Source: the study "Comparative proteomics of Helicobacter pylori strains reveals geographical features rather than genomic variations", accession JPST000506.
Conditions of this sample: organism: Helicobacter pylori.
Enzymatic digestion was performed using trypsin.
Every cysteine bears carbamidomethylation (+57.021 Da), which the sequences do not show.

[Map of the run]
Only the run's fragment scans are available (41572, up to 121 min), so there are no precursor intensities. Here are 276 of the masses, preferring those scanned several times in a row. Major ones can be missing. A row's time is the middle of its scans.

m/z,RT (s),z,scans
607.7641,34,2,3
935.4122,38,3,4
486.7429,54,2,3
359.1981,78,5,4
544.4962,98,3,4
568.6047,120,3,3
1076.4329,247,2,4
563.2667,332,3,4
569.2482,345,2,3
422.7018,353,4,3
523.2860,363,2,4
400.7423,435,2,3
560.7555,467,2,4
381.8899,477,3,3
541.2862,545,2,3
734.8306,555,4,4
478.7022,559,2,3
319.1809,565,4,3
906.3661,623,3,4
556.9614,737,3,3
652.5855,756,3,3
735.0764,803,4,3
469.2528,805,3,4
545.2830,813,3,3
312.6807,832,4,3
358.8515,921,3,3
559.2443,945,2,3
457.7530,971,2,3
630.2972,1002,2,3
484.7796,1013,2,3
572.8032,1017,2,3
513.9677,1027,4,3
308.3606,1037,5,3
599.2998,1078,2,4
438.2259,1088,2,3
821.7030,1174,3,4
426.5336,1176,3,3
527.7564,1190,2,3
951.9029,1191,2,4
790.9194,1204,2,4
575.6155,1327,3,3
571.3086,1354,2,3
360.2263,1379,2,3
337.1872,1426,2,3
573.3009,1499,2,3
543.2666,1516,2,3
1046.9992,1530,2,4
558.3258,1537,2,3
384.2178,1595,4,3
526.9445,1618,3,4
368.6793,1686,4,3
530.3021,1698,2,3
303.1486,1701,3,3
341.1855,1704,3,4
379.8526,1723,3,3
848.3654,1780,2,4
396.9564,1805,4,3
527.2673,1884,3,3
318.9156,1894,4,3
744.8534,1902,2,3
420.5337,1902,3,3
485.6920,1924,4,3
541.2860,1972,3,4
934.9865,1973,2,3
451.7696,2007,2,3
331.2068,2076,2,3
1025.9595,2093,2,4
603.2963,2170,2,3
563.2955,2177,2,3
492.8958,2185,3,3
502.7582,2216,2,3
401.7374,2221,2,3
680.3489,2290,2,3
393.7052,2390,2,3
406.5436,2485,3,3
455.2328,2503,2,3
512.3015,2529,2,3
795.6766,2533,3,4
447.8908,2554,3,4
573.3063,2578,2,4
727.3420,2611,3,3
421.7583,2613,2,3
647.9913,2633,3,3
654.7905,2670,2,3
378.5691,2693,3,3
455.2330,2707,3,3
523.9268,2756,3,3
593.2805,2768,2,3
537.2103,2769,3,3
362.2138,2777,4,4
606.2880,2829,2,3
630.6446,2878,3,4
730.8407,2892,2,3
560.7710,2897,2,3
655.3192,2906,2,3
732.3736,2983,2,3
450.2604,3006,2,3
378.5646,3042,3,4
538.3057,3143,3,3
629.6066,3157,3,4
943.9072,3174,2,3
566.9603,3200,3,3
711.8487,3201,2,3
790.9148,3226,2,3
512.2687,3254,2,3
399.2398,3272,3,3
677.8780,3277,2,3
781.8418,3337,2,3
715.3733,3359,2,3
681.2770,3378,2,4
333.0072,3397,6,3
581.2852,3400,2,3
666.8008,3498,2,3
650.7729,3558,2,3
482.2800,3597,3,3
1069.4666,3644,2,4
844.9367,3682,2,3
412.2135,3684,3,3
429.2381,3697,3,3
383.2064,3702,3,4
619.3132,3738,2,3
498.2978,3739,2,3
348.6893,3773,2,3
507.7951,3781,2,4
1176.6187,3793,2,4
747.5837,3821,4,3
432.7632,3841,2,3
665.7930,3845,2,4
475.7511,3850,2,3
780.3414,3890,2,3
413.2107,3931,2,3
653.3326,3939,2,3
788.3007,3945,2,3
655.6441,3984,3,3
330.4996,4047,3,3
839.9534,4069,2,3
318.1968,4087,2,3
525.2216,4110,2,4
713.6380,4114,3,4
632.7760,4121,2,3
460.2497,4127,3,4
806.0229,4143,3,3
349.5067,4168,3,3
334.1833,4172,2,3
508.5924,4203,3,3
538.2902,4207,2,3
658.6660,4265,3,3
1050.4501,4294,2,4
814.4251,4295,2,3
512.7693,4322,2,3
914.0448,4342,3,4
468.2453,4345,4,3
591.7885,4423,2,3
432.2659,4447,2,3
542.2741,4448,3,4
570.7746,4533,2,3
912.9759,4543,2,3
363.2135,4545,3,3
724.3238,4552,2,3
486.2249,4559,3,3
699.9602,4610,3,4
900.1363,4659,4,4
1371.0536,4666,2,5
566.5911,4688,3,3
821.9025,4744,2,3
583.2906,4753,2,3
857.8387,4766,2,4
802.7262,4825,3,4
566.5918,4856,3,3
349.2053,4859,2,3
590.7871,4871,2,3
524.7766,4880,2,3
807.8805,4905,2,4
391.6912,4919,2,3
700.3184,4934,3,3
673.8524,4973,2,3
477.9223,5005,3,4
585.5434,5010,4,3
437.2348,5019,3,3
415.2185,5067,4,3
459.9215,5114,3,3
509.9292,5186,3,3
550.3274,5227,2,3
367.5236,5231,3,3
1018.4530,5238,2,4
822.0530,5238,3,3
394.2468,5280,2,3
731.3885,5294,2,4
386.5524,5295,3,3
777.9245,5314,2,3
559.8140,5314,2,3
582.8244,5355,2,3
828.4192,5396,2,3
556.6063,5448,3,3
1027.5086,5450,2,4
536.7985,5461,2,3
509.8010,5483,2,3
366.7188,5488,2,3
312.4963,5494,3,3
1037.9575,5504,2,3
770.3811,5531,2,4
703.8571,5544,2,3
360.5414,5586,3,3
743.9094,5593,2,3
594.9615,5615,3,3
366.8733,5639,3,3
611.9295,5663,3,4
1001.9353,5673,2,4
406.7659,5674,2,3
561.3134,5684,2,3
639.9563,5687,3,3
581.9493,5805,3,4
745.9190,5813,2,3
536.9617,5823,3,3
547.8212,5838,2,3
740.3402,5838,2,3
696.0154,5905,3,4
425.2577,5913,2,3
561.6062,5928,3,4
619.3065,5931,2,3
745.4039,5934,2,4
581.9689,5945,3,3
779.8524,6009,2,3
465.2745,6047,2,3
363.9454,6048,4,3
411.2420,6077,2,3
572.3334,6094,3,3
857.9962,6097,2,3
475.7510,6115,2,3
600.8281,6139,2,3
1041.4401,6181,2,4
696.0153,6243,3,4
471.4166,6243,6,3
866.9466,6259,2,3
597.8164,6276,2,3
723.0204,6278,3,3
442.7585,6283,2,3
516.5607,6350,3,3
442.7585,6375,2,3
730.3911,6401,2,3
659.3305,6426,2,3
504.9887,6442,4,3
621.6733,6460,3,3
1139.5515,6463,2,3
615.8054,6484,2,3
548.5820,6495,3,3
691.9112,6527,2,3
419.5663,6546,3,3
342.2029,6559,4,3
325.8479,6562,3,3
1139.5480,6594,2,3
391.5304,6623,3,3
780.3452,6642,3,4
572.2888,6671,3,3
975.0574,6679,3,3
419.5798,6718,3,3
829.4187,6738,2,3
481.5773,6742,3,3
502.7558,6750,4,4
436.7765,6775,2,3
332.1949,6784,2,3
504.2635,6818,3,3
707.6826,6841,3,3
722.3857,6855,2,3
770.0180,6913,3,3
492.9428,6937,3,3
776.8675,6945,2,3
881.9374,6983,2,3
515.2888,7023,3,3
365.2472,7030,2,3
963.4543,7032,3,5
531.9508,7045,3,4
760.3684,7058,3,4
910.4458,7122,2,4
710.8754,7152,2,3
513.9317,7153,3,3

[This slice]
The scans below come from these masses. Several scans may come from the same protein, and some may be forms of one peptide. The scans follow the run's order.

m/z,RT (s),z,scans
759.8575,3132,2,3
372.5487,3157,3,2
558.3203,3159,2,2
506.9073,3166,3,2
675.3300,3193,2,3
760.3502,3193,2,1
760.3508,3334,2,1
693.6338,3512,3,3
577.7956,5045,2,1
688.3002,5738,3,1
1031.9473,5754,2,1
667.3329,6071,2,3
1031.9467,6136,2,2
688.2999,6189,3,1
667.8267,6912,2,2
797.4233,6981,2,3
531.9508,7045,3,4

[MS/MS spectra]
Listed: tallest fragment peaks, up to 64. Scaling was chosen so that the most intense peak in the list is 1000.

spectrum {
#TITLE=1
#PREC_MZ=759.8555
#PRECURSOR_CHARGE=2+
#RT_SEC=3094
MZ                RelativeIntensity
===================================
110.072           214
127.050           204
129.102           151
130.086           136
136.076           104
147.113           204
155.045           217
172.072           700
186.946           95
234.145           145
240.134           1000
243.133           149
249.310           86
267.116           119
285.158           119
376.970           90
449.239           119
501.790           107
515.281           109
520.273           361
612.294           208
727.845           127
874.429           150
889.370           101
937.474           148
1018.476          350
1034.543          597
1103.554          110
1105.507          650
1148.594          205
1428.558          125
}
Candidate sequences:
#1 GNLESGSYVYNSTK - confident, 99%
Source protein: a variant or close relative of Elongation factor G (fusA, P56002)
Fragment assignments: 129.102 y1-H2O, 130.086 y1-NH3, 136.076 imm(Y), 147.113 y1, 155.045 b2-NH3, 172.072 b2, 243.133 internal-LE, 285.158 b3, 449.239 y4, 612.294 y5, 874.429 y7, 1018.476 y9, 1105.507 y10

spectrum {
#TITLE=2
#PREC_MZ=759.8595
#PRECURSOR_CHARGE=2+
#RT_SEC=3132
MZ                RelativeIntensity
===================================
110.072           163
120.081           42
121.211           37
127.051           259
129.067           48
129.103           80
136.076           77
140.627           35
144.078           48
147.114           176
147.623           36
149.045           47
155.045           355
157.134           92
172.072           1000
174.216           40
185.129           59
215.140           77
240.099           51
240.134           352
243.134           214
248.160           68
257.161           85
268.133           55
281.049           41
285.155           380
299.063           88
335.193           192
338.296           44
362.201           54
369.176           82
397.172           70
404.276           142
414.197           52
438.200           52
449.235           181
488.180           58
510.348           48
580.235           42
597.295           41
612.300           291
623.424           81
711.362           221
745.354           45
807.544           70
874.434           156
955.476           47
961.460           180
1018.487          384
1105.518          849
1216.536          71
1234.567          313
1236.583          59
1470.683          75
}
The same precursor as scan 1. Shared peaks include that scan's b2, b3, y1, y4, y5, y7, y9 and y10.
Candidate sequences:
#1 GNLESGSYVYNSTK - confident, 99%
Source protein: a variant or close relative of Elongation factor G (fusA, P56002)
Fragment assignments: 129.103 y1-H2O, 136.076 imm(Y), 144.078 a2, 147.114 y1, 155.045 b2-NH3, 172.072 b2, 215.140 internal-LE-CO, 243.134 internal-LE, 248.160 y2, 257.161 a3, 268.133 b3-NH3, 285.155 b3, 335.193 y3, 397.172 b4-NH3, 414.197 b4, 449.235 y4, 612.300 y5, 711.362 y6, 874.434 y7, 961.460 y8, 1018.487 y9, 1105.518 y10, 1216.536 y11-H2O, 1234.567 y11

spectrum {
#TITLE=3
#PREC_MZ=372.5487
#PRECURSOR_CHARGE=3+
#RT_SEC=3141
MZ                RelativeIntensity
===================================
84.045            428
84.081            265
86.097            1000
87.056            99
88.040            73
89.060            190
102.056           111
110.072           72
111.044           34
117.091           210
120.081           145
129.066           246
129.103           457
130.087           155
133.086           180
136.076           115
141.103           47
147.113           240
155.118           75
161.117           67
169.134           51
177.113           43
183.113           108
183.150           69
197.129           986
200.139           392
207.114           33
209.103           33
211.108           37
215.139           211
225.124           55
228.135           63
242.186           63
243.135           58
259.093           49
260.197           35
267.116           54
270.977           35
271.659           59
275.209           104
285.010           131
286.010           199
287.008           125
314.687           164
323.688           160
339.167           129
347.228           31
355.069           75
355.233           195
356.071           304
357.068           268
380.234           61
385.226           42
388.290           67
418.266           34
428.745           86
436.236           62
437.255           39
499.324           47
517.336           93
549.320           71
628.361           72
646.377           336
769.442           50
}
Candidate sequences:
#1 ELNIEEIKK - leaning, 70%
#2 EINIEEIKK - doubtful, 25%
These differ only by I and L, which have the same mass.
Source protein: a variant or close relative of Elongation factor G (fusA, P56002)
Fragment assignments under the best match: 84.045 imm(E-H2O), 84.081 imm(K-NH3), 86.097 imm(L/I), 87.056 imm(N), 102.056 a1, 129.103 y1-H2O, 130.087 y1-NH3, 147.113 y1, 215.139 a2, 225.124 b2-H2O, 243.135 b2, 275.209 y2, 314.687 y5-H2O++, 323.688 y5++, 339.167 b3-H2O, 380.234 y6++, 388.290 y3, 428.745 y7-NH3++, 437.255 y7++, 499.324 y4-H2O, 517.336 y4, 628.361 y5-H2O, 646.377 y5

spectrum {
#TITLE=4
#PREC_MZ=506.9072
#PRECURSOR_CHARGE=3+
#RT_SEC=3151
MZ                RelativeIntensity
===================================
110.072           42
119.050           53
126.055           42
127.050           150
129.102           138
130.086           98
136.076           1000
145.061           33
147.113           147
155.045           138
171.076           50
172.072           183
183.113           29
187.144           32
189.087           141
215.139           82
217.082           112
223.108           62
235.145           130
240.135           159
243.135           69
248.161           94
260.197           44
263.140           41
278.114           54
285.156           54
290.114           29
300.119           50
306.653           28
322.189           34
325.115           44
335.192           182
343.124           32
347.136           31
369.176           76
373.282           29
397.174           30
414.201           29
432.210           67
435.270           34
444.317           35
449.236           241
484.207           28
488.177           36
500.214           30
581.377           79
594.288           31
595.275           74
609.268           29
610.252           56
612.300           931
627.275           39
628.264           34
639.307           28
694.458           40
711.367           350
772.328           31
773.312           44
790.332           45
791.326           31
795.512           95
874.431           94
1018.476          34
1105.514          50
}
The same neutral mass as scan 1, at another charge. The peaks in common include that scan's b2, b3, y1, y4, y5, y7, y9 and y10.
Candidate sequences:
#1 GNLESGSYVYNSTK - confident, 99%
Source protein: a variant or close relative of Elongation factor G (fusA, P56002)
Fragment assignments: 127.050 internal-SG-H2O, 129.102 y1-H2O, 130.086 y1-NH3, 136.076 imm(Y), 145.061 internal-SG, 147.113 y1, 155.045 b2-NH3, 171.076 internal-ST-H2O, 172.072 b2, 189.087 internal-ST, 215.139 internal-LE-CO, 235.145 internal-YV-CO, 243.135 internal-LE, 248.161 y2, 263.140 internal-YV, 278.114 internal-YN, 285.156 b3, 306.653 y5++, 335.192 y3, 397.174 b4-NH3, 414.201 b4, 432.210 y4-NH3, 449.236 y4, 484.207 b5-NH3, 594.288 y5-H2O, 595.275 y5-NH3, 609.268 y11-NH3++, 612.300 y5, 627.275 b7-H2O, 711.367 y6, 790.332 b8-H2O, 791.326 b8-NH3, 874.431 y7, 1018.476 y9, 1105.514 y10
Apparently also in the isolation window: SETLHALLK [z=2] - 217.082 b2, 260.197 y2, 373.282 y3, 444.317 y4, 581.377 y5, 639.307 b6, 694.458 y6, 795.512 y7

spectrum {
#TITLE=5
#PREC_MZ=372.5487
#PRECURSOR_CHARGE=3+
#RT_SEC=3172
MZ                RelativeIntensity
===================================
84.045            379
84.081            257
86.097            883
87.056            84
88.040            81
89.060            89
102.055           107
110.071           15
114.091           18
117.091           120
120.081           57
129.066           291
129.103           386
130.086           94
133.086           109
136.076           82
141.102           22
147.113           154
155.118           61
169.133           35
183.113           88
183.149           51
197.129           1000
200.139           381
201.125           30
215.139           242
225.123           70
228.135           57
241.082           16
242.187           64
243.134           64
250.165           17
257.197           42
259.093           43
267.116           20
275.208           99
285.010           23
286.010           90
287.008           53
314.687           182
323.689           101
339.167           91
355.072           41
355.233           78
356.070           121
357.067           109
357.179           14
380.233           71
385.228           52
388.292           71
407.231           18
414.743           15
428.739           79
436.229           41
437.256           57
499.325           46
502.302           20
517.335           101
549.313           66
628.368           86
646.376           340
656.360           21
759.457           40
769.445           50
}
Candidate sequences:
#1 ELNIEEIKK - leaning, 70%
#2 EINIEEIKK - doubtful, 25%
These differ only by I and L, which have the same mass.
Source protein: a variant or close relative of Elongation factor G (fusA, P56002)
Fragment assignments under the best match: 84.045 imm(E-H2O), 84.081 imm(K-NH3), 86.097 imm(L/I), 87.056 imm(N), 102.055 a1, 129.103 y1-H2O, 130.086 y1-NH3, 147.113 y1, 215.139 a2, 225.123 b2-H2O, 243.134 b2, 250.165 y4-H2O++, 257.197 y2-H2O, 275.208 y2, 314.687 y5-H2O++, 323.689 y5++, 339.167 b3-H2O, 357.179 b3, 380.233 y6++, 388.292 y3, 428.739 y7-NH3++, 437.256 y7++, 499.325 y4-H2O, 517.335 y4, 628.368 y5-H2O, 646.376 y5, 759.457 y6

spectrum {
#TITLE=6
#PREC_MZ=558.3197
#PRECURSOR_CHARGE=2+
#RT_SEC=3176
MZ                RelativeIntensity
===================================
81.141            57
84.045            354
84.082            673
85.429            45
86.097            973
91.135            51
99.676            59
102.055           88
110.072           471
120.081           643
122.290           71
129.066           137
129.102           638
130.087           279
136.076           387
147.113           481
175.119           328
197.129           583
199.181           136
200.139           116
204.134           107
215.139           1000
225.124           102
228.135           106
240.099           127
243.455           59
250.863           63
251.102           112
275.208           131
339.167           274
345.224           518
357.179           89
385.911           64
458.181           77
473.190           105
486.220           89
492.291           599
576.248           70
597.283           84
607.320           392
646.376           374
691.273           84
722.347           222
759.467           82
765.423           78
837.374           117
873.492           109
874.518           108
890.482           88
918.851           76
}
Candidate sequences:
#1 ELNIEEIKK - leaning, 70%
#2 EINIEEIKK - doubtful, 25%
These differ only by I and L, which have the same mass.
Source protein: a variant or close relative of Elongation factor G (fusA, P56002)
Fragment assignments under the best match: 84.045 imm(E-H2O), 84.082 imm(K-NH3), 86.097 imm(L/I), 102.055 a1, 129.102 y1-H2O, 130.087 y1-NH3, 147.113 y1, 215.139 a2, 225.124 b2-H2O, 275.208 y2, 339.167 b3-H2O, 357.179 b3, 486.220 internal-NIEE, 646.376 y5, 759.467 y6, 873.492 y7

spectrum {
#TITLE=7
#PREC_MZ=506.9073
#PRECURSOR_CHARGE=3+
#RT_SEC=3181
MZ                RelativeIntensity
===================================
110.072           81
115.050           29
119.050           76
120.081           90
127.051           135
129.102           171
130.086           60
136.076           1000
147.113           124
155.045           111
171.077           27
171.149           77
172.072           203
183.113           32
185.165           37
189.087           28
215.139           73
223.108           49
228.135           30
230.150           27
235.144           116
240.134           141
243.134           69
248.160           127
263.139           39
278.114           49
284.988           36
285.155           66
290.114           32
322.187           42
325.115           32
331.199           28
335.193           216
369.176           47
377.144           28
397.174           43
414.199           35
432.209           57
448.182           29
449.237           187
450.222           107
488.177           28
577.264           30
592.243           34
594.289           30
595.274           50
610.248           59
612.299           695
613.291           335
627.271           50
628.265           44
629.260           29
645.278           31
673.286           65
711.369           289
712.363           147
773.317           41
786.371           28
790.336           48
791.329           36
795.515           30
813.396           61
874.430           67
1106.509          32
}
The same precursor as scan 4. Recurring here: that scan's b4, y1, y2, y3, y4, y5, y6 and y7.
Candidate sequences:
#1 GNLESGSYVYNSTK - confident, 99%
Source protein: a variant or close relative of Elongation factor G (fusA, P56002)
Fragment assignments: 129.102 y1-H2O, 130.086 y1-NH3, 136.076 imm(Y), 147.113 y1, 155.045 b2-NH3, 171.077 internal-ST-H2O, 172.072 b2, 189.087 internal-ST, 215.139 internal-LE-CO, 228.135 internal-NL, 230.150 y2-H2O, 235.144 internal-YV-CO, 243.134 internal-LE, 248.160 y2, 263.139 internal-YV, 278.114 internal-YN, 285.155 b3, 335.193 y3, 397.174 b4-NH3, 414.199 b4, 432.209 y4-NH3, 449.237 y4, 594.289 y5-H2O, 595.274 y5-NH3, 612.299 y5, 627.271 b7-H2O, 645.278 b7, 711.369 y6, 790.336 b8-H2O, 791.329 b8-NH3, 874.430 y7

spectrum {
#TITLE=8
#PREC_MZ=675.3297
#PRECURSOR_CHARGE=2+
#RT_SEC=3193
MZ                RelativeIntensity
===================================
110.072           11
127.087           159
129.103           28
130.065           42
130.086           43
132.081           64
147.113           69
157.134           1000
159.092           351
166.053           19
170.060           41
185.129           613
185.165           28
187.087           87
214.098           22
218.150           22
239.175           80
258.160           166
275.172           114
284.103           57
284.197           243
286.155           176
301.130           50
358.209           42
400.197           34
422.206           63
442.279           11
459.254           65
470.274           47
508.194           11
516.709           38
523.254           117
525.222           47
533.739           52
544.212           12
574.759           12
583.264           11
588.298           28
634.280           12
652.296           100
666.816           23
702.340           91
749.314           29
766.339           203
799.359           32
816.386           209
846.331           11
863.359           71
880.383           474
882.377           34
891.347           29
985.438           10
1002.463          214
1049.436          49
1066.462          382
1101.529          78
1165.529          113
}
Candidate sequences:
#1 AIVWNNETM(+15.99)GAK - confident, 99%
Source protein: Elongation factor G (fusA, P56002)
Fragment assignments: 129.103 y1-H2O, 130.086 y1-NH3, 147.113 y1, 157.134 a2, 159.092 imm(W), 185.129 b2, 218.150 y2, 258.160 internal-VW-CO, 275.172 y3, 284.197 b3, 286.155 internal-VW, 301.130 internal-WN, 358.209 y4-CH4SO, 400.197 internal-VWN, 422.206 y4, 442.279 a4, 459.254 y5-CH4SO, 470.274 b4, 523.254 y5, 525.222 y9-NH3++, 533.739 y9++, 544.212 internal-WNNE, 574.759 y10-NH3++, 583.264 y10++, 588.298 y6-CH4SO, 634.280 y6-H2O, 652.296 y6, 666.816 p-NH3++, 702.340 y7-CH4SO, 749.314 y7-NH3, 766.339 y7, 816.386 y8-CH4SO, 863.359 y8-NH3, 880.383 y8, 1002.463 y9-CH4SO, 1049.436 y9-NH3, 1066.462 y9, 1101.529 y10-CH4SO, 1165.529 y10

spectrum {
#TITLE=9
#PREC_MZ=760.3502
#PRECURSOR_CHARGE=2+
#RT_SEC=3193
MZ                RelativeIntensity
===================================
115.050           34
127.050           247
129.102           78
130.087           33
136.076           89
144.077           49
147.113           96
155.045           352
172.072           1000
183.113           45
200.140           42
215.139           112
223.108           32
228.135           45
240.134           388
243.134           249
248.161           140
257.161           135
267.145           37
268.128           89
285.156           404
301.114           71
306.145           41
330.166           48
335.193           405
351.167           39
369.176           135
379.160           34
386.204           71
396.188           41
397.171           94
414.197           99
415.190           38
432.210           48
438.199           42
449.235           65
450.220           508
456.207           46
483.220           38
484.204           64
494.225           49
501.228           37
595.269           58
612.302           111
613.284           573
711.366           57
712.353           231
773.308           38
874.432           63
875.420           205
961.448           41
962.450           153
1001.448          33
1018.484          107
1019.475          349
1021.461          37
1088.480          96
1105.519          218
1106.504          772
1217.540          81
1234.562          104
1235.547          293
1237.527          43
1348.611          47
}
Against scan 2, the neutral mass is about 0.98 Da heavier. Shared peaks include that scan's b2, b3, b4, y1, y2 and y3. Moved by the same mass: scan 2's y4 to 450.220, y5 to 613.284, y6 to 712.353, y7 to 875.420, y8 to 962.450.
Candidate sequences:
#1 GNLESGSYVYN(+0.98)STK - confident, 98%
Source protein: a variant or close relative of Elongation factor G (fusA, P56002)
Fragment assignments: 129.102 y1-H2O, 130.087 y1-NH3, 136.076 imm(Y), 144.077 a2, 147.113 y1, 155.045 b2-NH3, 172.072 b2, 200.140 internal-NL-CO, 215.139 internal-LE-CO, 228.135 internal-NL, 243.134 internal-LE, 248.161 y2, 257.161 a3, 267.145 b3-H2O, 268.128 b3-NH3, 285.156 b3, 330.166 internal-LES, 335.193 y3, 386.204 a4, 396.188 b4-H2O, 397.171 b4-NH3, 414.197 b4, 432.210 y4-H2O, 450.220 y4, 483.220 b5-H2O, 484.204 b5-NH3, 501.228 b5, 595.269 y5-H2O, 613.284 y5, 712.353 y6, 875.420 y7, 962.450 y8, 1001.448 y9-H2O, 1019.475 y9, 1088.480 y10-H2O, 1106.504 y10, 1217.540 y11-H2O, 1235.547 y11, 1348.611 y12

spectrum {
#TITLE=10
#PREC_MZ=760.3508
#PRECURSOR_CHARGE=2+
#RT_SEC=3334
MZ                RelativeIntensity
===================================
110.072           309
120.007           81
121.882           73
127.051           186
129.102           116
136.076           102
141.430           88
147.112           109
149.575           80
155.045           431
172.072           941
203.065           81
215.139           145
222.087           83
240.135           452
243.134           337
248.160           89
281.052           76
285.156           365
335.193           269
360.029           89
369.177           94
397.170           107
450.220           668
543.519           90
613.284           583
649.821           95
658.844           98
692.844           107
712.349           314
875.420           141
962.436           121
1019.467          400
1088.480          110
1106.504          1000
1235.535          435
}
Same precursor as scan 9, but 2 min later. Recurring here: scan 9's y4, y5, y6, y7, y8, y9, y10 and y11.
Candidate sequences:
#1 GNLESGSYVYN(+0.98)STK - confident, 99%
Source protein: a variant or close relative of Elongation factor G (fusA, P56002)
Fragment assignments: 129.102 y1-H2O, 136.076 imm(Y), 147.112 y1, 155.045 b2-NH3, 172.072 b2, 203.065 internal-N(+0.98)S, 215.139 internal-LE-CO, 243.134 internal-LE, 248.160 y2, 285.156 b3, 335.193 y3, 397.170 b4-NH3, 450.220 y4, 613.284 y5, 712.349 y6, 875.420 y7, 962.436 y8, 1019.467 y9, 1088.480 y10-H2O, 1106.504 y10, 1235.535 y11

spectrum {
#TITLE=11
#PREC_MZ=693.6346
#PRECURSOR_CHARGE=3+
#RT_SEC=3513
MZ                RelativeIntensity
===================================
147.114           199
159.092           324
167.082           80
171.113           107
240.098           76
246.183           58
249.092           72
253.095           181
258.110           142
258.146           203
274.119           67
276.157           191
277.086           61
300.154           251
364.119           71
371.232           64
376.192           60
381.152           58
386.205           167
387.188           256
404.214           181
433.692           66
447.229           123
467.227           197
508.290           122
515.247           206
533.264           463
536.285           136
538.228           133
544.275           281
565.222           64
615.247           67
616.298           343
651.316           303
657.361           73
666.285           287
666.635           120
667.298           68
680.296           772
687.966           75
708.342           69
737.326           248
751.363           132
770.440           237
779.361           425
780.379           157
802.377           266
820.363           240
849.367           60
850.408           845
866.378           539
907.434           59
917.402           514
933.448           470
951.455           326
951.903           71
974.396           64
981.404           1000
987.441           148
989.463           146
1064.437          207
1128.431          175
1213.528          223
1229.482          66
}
Candidate sequences:
#1 IGEVHDGAATM(+15.99)DWM(+15.99)EQEK - confident, 99%
Source protein: Elongation factor G (fusA, P56002)
Fragment assignments: 147.114 y1, 159.092 imm(W), 171.113 b2, 240.098 internal-EQ-H2O, 249.092 internal-TM(+15.99), 253.095 internal-HD, 258.110 internal-EQ, 258.146 y2-H2O, 276.157 y2, 277.086 internal-M(+15.99)E, 300.154 b3, 364.119 internal-TM(+15.99)D, 381.152 internal-HDGA, 386.205 y3-H2O, 387.188 y3-NH3, 404.214 y3, 433.692 y6++, 467.227 b10-H2O++, 508.290 a5, 515.247 y4-H2O, 533.264 y4, 536.285 b5, 615.247 y9++, 616.298 y5-CH4SO, 651.316 b6, 680.296 y5, 687.966 p-NH3+++, 708.342 b7, 779.361 b8, 802.377 y6-CH4SO, 850.408 b9, 866.378 y6, 917.402 y7-CH4SO, 933.448 b10-H2O, 951.455 b10, 974.396 y17-H2O++, 981.404 y7, 1064.437 y8-CH4SO, 1128.431 y8, 1213.528 b12, 1229.482 y9

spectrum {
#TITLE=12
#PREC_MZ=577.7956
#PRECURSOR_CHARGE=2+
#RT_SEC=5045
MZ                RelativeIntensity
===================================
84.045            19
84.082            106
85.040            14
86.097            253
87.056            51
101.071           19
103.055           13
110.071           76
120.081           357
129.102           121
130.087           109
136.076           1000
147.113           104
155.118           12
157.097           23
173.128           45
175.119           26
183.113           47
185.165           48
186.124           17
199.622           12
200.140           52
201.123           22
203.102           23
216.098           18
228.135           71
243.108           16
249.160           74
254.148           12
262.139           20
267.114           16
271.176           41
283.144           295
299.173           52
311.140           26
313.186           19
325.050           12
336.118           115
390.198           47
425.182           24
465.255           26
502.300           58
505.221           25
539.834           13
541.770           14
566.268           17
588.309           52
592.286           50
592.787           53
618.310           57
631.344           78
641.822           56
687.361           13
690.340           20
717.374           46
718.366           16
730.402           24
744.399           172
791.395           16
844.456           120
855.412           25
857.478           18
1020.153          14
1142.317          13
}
Candidate sequences:
#1 FYNVENQIK - leaning, 70%
Source protein: Elongation factor G (fusA, P56002), if the peptide is right
Fragment assignments: 84.045 imm(E-H2O), 84.082 imm(K-NH3), 86.097 imm(L/I), 87.056 imm(N), 101.071 imm(Q), 120.081 imm(F), 129.102 y1-H2O, 130.087 y1-NH3, 136.076 imm(Y), 147.113 y1, 243.108 internal-NQ, 283.144 a2, 311.140 b2, 425.182 b3, 502.300 y4, 631.344 y5, 844.456 y7

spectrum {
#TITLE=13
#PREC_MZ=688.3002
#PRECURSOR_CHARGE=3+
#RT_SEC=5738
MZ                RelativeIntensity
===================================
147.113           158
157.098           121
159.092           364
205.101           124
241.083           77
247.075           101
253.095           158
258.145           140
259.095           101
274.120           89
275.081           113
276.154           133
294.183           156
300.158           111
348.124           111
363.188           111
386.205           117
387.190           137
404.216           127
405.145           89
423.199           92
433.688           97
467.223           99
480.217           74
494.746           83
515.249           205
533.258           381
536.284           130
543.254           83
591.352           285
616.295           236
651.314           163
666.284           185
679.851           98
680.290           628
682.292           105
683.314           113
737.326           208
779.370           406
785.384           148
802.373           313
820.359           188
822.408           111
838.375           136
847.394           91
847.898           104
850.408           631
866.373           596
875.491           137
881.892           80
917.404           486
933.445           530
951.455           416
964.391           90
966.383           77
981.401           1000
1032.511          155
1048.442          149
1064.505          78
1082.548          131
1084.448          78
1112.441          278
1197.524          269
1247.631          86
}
Relative to scan 11, this peptide measures about 16.00 Da lighter. The peaks in common include that scan's y1, y2, y3, y4, y5, y6, y6++ and y7. Shifted by that mass: scan 11's b12 to 1197.524, y8 to 1112.441.
Candidate sequences:
#1 IGEVHDGAATMDWM(+15.99)EQEK - confident, 99%
Source protein: Elongation factor G (fusA, P56002)
Fragment assignments: 147.113 y1, 159.092 imm(W), 247.075 internal-MD, 253.095 internal-HD, 258.145 y2-H2O, 276.154 y2, 300.158 b3, 348.124 internal-TMD, 386.205 y3-H2O, 387.190 y3-NH3, 404.216 y3, 405.145 internal-M(+15.99)EQ, 423.199 internal-GEVH, 433.688 y6++, 467.223 b10-H2O++, 515.249 y4-H2O, 533.258 y4, 536.284 b5, 616.295 y5-CH4SO, 651.314 b6, 680.290 y5, 682.292 p-H2O+++, 779.370 b8, 802.373 y6-CH4SO, 822.408 a9, 850.408 b9, 866.373 y6, 917.404 y7-CH4SO, 933.445 b10-H2O, 951.455 b10, 981.401 y7, 1048.442 y8-CH4SO, 1112.441 y8, 1197.524 b12
Apparently also in the isolation window: KANNDLEPSLFK [z=2] - 294.183 y2, 543.254 b5, 591.352 y5, 785.384 b7, 1082.548 b10, 1247.631 y11

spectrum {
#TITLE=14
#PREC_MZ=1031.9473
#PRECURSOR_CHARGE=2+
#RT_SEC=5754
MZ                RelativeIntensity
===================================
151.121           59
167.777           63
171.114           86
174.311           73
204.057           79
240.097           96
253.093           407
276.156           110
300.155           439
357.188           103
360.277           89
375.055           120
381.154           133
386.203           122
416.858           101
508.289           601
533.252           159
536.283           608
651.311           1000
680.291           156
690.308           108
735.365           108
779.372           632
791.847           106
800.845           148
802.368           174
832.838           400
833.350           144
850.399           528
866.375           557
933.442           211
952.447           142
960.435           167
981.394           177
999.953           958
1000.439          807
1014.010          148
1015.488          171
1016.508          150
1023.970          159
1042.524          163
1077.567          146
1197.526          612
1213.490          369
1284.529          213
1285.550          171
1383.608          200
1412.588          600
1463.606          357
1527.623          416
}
The same neutral mass as scan 13, in a different charge state and at about the same time. Shared peaks include scan 13's b8, b9, b12, y2, y4, y5, y6 and y7.
Candidate sequences:
#1 IGEVHDGAATMDWM(+15.99)EQEK - confident, 99%
Source protein: Elongation factor G (fusA, P56002)
Fragment assignments: 171.114 b2, 253.093 internal-HD, 276.156 y2, 300.155 b3, 381.154 internal-HDGA, 386.203 y3-H2O, 508.289 a5, 533.252 y4, 536.283 b5, 651.311 b6, 680.291 y5, 779.372 b8, 800.845 y14-CH4SO++, 832.838 y14++, 850.399 b9, 866.375 y6, 933.442 b10-H2O, 981.394 y7, 999.953 p-CH4SO++, 1197.526 b12, 1213.490 y9, 1284.529 y10, 1383.608 b13, 1412.588 y12, 1463.606 y13-CH4SO, 1527.623 y13

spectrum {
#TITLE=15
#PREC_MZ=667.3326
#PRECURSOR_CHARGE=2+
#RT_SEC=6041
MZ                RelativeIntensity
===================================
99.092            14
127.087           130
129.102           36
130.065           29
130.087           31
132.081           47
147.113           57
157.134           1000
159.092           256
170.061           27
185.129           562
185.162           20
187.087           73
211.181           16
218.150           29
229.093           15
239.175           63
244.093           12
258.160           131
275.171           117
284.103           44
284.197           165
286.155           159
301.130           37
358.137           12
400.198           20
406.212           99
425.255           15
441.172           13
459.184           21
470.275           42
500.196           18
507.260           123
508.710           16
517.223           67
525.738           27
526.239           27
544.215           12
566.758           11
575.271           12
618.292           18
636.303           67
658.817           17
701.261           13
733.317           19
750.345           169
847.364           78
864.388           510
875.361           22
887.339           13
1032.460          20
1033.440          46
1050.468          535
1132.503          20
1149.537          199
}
Compared with scan 8, the neutral mass is about 15.99 Da lighter. Shared peaks include scan 8's b2, b3, b4, y1, y2 and y3. Shifted by that mass: scan 8's y4 to 406.212, y5 to 507.260, y6 to 636.303, y7 to 750.345, y8 to 864.388.
Candidate sequences:
#1 AIVWNNETMGAK - confident, 99%
Source protein: Elongation factor G (fusA, P56002)
Fragment assignments: 129.102 y1-H2O, 130.087 y1-NH3, 147.113 y1, 157.134 a2, 159.092 imm(W), 185.129 b2, 218.150 y2, 229.093 internal-NN, 244.093 internal-NE, 258.160 internal-VW-CO, 275.171 y3, 284.197 b3, 286.155 internal-VW, 301.130 internal-WN, 358.137 internal-NNE, 400.198 internal-VWN, 406.212 y4, 459.184 internal-NNET, 470.275 b4, 507.260 y5, 517.223 y9-NH3++, 525.738 y9++, 526.239 y9++ isotope, 544.215 internal-WNNE, 566.758 y10-NH3++, 575.271 y10++, 618.292 y6-H2O, 636.303 y6, 658.817 p-NH3++, 733.317 y7-NH3, 750.345 y7, 847.364 y8-NH3, 864.388 y8, 1032.460 y9-H2O, 1033.440 y9-NH3, 1050.468 y9, 1132.503 y10-NH3, 1149.537 y10

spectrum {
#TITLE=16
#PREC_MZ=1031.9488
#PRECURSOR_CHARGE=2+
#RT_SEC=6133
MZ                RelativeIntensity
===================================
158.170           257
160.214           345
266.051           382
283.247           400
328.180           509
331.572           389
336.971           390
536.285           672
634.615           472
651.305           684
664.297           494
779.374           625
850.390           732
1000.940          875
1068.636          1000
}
The same precursor as scan 14, but 6 min later. A modification may sit on another residue here, which would move the fragments between the two sites. The peaks in common include that scan's b5, b6, b8 and b9.
Candidate sequences:
#1 IGEVHDGAATM(+15.99)DWMEQEK - fairly confident, 85%
Source protein: Elongation factor G (fusA, P56002)
Fragment assignments: 536.285 b5, 651.305 b6, 664.297 y5, 779.374 b8, 850.390 b9

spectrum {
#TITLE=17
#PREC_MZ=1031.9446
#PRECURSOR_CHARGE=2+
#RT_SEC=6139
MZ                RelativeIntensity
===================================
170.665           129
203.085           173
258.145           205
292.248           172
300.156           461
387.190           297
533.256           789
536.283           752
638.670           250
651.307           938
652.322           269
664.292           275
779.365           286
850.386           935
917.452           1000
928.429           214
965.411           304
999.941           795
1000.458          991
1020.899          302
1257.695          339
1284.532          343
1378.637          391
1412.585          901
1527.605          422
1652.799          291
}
Same neutral mass as scan 13, at another charge, but 7 min later. A modification may sit on another residue here, which would move the fragments between the two sites. The peaks in common include scan 13's b3, b5, b6, b8 and y4.
Candidate sequences:
#1 IGEVHDGAATM(+15.99)DWMEQEK - fairly confident, 90%
Source protein: Elongation factor G (fusA, P56002)
Fragment assignments: 258.145 y2-H2O, 300.156 b3, 387.190 y3-NH3, 533.256 y4, 536.283 b5, 651.307 b6, 664.292 y5, 779.365 b8, 850.386 y6, 965.411 y7, 999.941 p-CH4SO++, 1284.532 y10, 1412.585 y12, 1527.605 y13

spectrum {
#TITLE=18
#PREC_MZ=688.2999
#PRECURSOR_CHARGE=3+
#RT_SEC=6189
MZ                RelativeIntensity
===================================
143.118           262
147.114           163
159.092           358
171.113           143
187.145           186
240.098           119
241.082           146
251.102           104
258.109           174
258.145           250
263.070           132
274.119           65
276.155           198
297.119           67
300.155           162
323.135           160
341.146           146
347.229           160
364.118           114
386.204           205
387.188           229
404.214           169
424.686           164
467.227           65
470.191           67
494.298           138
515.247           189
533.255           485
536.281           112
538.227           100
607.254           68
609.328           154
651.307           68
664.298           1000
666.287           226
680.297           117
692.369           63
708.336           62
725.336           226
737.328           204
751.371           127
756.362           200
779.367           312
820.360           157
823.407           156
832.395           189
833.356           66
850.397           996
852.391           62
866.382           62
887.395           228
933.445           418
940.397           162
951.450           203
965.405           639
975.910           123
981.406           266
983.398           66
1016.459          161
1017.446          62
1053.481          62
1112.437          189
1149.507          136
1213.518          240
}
Same precursor as scan 13, but 8 min later. A modification may sit on another residue here, which would move the fragments between the two sites. Shared peaks include scan 13's b8, b9, b10, y1, y2, y3, y4 and y8.
Candidate sequences:
#1 IGEVHDGAATM(+15.99)DWMEQEK - fairly confident, 85%
#2 IGEVHDGAATMDWM(+15.99)EQEK - doubtful, 10%
Localization is not certain.
Source protein: Elongation factor G (fusA, P56002)
Fragment assignments under the best match: 143.118 a2, 147.114 y1, 159.092 imm(W), 171.113 b2, 240.098 internal-EQ-H2O, 258.109 internal-EQ, 258.145 y2-H2O, 263.070 internal-M(+15.99)D, 276.155 y2, 300.155 b3, 364.118 internal-TM(+15.99)D, 386.204 y3-H2O, 387.188 y3-NH3, 404.214 y3, 467.227 b10-H2O++, 515.247 y4-H2O, 533.255 y4, 536.281 b5, 607.254 b12++, 651.307 b6, 664.298 y5, 708.336 b7, 751.371 a8, 779.367 b8, 832.395 b9-H2O, 833.356 y6-NH3, 850.397 b9, 933.445 b10-H2O, 951.450 b10, 965.405 y7, 1112.437 y8, 1213.518 b12
Apparently also in the isolation window: ETQEMM(+15.99)DFSIK [z=2] - 347.229 y3, 494.298 y4, 609.328 y5, 756.362 y6, 887.395 y7

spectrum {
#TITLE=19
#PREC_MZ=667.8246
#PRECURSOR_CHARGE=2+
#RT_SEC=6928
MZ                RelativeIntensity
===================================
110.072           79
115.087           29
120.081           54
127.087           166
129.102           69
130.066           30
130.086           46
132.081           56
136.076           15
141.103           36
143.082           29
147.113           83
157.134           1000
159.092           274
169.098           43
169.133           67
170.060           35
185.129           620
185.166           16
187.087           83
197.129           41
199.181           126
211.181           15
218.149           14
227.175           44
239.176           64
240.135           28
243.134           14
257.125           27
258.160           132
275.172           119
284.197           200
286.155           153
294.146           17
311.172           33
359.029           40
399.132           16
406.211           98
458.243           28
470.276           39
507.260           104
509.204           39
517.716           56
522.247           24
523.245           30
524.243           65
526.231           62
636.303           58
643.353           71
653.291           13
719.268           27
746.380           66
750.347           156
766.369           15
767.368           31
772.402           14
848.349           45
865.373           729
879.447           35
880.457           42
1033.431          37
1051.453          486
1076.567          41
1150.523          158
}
Relative to scan 15, this peptide measures about 0.98 Da heavier. Shared peaks include that scan's b4, y1, y2, y3, y4, y5, y6 and y7. Shifted by that mass, divided by the ion's charge: that scan's y8 to 865.373, y9 to 1051.453, y9++ to 526.231, y10 to 1150.523.
Candidate sequences:
#1 AIVWN(+0.98)NETMGAK - confident, 98%
Source protein: Elongation factor G (fusA, P56002)
Fragment assignments: 129.102 y1-H2O, 130.086 y1-NH3, 147.113 y1, 157.134 a2, 159.092 imm(W), 185.129 b2, 218.149 y2, 258.160 internal-VW-CO, 275.172 y3, 284.197 b3, 286.155 internal-VW, 406.211 y4, 470.276 b4, 507.260 y5, 517.716 y9-NH3++, 526.231 y9++, 636.303 y6, 750.347 y7, 848.349 y8-NH3, 865.373 y8, 1051.453 y9, 1150.523 y10

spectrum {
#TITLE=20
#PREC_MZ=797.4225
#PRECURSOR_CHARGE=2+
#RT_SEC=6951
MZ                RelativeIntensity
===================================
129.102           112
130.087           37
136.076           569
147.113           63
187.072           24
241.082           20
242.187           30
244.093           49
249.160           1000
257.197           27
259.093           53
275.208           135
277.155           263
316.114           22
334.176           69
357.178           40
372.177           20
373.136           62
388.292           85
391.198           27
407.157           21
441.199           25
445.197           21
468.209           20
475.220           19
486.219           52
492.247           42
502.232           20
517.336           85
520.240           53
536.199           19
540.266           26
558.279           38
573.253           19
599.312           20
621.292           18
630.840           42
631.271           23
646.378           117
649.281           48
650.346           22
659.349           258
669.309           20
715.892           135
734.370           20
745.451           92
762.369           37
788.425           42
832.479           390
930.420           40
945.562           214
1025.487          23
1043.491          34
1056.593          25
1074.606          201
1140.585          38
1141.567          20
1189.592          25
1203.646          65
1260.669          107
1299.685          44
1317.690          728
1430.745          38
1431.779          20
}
Candidate sequences:
#1 YLGGEELSVEEIKK - confident, 99%
Source protein: a variant or close relative of Elongation factor G (fusA, P56002)
Fragment assignments: 129.102 y1-H2O, 130.087 y1-NH3, 136.076 imm(Y), 147.113 y1, 187.072 internal-GE, 241.082 internal-EE-H2O, 242.187 internal-IK, 244.093 internal-GGE, 249.160 a2, 257.197 y2-H2O, 259.093 internal-EE, 275.208 y2, 277.155 b2, 316.114 internal-GEE, 334.176 b3, 357.178 internal-LGGE, 372.177 internal-EEL, 373.136 internal-GGEE, 388.292 y3, 391.198 b4, 445.197 internal-SVEE, 492.247 a5, 502.232 b5-H2O, 517.336 y4, 520.240 b5, 621.292 a6, 630.840 y11++, 631.271 b6-H2O, 646.378 y5, 649.281 b6, 650.346 y12-H2O++, 659.349 y12++, 715.892 y13++, 734.370 a7, 745.451 y6, 762.369 b7, 832.479 y7, 945.562 y8, 1056.593 y9-H2O, 1074.606 y9, 1203.646 y10, 1260.669 y11, 1299.685 y12-H2O, 1317.690 y12

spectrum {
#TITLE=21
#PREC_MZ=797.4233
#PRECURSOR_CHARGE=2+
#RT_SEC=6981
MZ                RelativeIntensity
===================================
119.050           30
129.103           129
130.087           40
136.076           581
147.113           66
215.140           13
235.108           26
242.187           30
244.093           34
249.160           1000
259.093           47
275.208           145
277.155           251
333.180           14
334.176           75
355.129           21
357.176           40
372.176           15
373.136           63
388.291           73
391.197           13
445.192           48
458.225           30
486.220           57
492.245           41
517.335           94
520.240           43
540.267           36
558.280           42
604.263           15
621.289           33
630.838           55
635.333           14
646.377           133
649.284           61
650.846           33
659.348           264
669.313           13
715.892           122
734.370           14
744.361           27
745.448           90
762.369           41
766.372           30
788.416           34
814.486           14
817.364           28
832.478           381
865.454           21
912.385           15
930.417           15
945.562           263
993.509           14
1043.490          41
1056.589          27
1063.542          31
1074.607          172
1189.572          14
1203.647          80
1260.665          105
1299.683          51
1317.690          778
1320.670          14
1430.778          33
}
Same precursor as scan 20. Recurring here: that scan's y8, y9, y10, y11, y11++, y12, y12++ and y13++.
Candidate sequences:
#1 YLGGEELSVEEIKK - confident, 99%
Source protein: a variant or close relative of Elongation factor G (fusA, P56002)
Fragment assignments: 129.103 y1-H2O, 130.087 y1-NH3, 136.076 imm(Y), 147.113 y1, 242.187 internal-IK, 244.093 internal-GGE, 249.160 a2, 259.093 internal-EE, 275.208 y2, 277.155 b2, 334.176 b3, 357.176 internal-LGGE, 372.176 internal-EEL, 373.136 internal-GGEE, 388.291 y3, 391.197 b4, 445.192 internal-SVEE, 492.245 a5, 517.335 y4, 520.240 b5, 621.289 a6, 630.838 y11++, 646.377 y5, 649.284 b6, 659.348 y12++, 715.892 y13++, 734.370 a7, 744.361 b7-H2O, 745.448 y6, 762.369 b7, 788.416 p-H2O++, 832.478 y7, 945.562 y8, 1056.589 y9-H2O, 1074.607 y9, 1203.647 y10, 1260.665 y11, 1299.683 y12-H2O, 1317.690 y12, 1430.778 y13

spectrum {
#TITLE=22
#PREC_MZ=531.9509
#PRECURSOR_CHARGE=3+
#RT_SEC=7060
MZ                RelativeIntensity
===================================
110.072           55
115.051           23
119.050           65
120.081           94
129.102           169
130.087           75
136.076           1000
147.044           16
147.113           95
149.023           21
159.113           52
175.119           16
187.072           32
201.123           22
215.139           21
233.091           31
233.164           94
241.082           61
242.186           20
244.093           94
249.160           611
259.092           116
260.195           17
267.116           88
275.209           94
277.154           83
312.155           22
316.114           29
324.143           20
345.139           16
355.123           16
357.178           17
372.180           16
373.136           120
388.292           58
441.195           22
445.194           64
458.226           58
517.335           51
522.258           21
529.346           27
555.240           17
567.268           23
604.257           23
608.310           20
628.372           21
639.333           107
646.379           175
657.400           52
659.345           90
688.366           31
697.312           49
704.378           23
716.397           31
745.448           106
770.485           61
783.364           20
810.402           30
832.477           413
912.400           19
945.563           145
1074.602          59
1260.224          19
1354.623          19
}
The same neutral mass as scan 20, in a different charge state, but 2 min later. Shared peaks include scan 20's y3, y4, y5, y6, y7, y8, y9 and y12++.
Candidate sequences:
#1 YLGGEELSVEEIKK - confident, 99%
Source protein: a variant or close relative of Elongation factor G (fusA, P56002)
Fragment assignments: 115.051 internal-GG, 129.102 y1-H2O, 130.087 y1-NH3, 136.076 imm(Y), 147.113 y1, 187.072 internal-GE, 201.123 internal-LS, 241.082 internal-EE-H2O, 242.186 internal-IK, 244.093 internal-GGE, 249.160 a2, 259.092 internal-EE, 275.209 y2, 277.154 b2, 316.114 internal-GEE, 357.178 internal-LGGE, 373.136 internal-GGEE, 388.292 y3, 445.194 internal-SVEE, 517.335 y4, 628.372 y5-H2O, 646.379 y5, 659.345 y12++, 745.448 y6, 832.477 y7, 945.563 y8, 1074.602 y9

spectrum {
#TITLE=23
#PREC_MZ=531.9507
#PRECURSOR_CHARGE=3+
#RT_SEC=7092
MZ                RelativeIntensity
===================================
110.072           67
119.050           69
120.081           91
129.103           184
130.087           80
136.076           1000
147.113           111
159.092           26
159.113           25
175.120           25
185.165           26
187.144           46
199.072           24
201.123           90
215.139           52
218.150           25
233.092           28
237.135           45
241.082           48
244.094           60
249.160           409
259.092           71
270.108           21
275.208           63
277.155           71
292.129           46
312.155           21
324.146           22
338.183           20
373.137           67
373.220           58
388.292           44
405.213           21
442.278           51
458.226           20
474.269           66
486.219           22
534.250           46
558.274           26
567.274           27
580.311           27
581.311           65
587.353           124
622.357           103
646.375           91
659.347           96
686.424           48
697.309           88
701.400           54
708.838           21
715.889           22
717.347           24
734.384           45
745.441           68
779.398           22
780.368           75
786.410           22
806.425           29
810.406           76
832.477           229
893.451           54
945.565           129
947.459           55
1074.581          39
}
The same neutral mass as scan 20, in a different charge state, but 2 min later. Recurring here: scan 20's y2, y3, y5, y6, y7, y8, y12++ and y13++.
Candidate sequences:
#1 YLGGEELSVEEIKK - confident, 99%
Source protein: a variant or close relative of Elongation factor G (fusA, P56002)
Fragment assignments: 129.103 y1-H2O, 130.087 y1-NH3, 136.076 imm(Y), 147.113 y1, 201.123 internal-LS, 241.082 internal-EE-H2O, 244.094 internal-GGE, 249.160 a2, 259.092 internal-EE, 275.208 y2, 277.155 b2, 373.137 internal-GGEE, 388.292 y3, 646.375 y5, 659.347 y12++, 715.889 y13++, 745.441 y6, 832.477 y7, 945.565 y8
Apparently also in the isolation window: VHTIEPGAYGAYLAK [z=3] - 218.150 y2, 237.135 b2, 338.183 b3, 580.311 b5, 622.357 y6, 734.384 b7

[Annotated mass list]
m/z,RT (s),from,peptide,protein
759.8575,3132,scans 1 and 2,GNLESGSYVYNSTK,a variant or close relative of fusA
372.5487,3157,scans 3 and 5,ELNIEEIKK (I or L uncertain),a variant or close relative of fusA
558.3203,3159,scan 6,ELNIEEIKK (I or L uncertain),a variant or close relative of fusA
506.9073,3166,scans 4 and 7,GNLESGSYVYNSTK,a variant or close relative of fusA
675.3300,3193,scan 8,AIVWNNETM(+15.99)GAK,fusA
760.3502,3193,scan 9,GNLESGSYVYN(+0.98)STK,a variant or close relative of fusA
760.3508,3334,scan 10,GNLESGSYVYN(+0.98)STK,a variant or close relative of fusA
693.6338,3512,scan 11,IGEVHDGAATM(+15.99)DWM(+15.99)EQEK,fusA
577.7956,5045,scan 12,FYNVENQIK (uncertain),"fusA, if the peptide is right"
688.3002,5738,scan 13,IGEVHDGAATMDWM(+15.99)EQEK,fusA
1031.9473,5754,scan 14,IGEVHDGAATMDWM(+15.99)EQEK,fusA
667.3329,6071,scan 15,AIVWNNETMGAK,fusA
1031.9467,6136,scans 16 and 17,IGEVHDGAATM(+15.99)DWMEQEK,fusA
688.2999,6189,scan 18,IGEVHDGAATM(+15.99)DWMEQEK (site uncertain),fusA
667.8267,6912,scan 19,AIVWN(+0.98)NETMGAK,fusA
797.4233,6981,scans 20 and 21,YLGGEELSVEEIKK,a variant or close relative of fusA
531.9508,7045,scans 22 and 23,YLGGEELSVEEIKK,a variant or close relative of fusA

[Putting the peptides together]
- Scans 1, 2, 3, 4, 5, 6, 7, 8, 9, 10, 11, 13, 14, 15, 16, 17, 18, 19, 20, 21, 22 and 23: 5 peptides of Elongation factor G (fusA, P56002) or of its close relatives. Scan 12 may belong here too.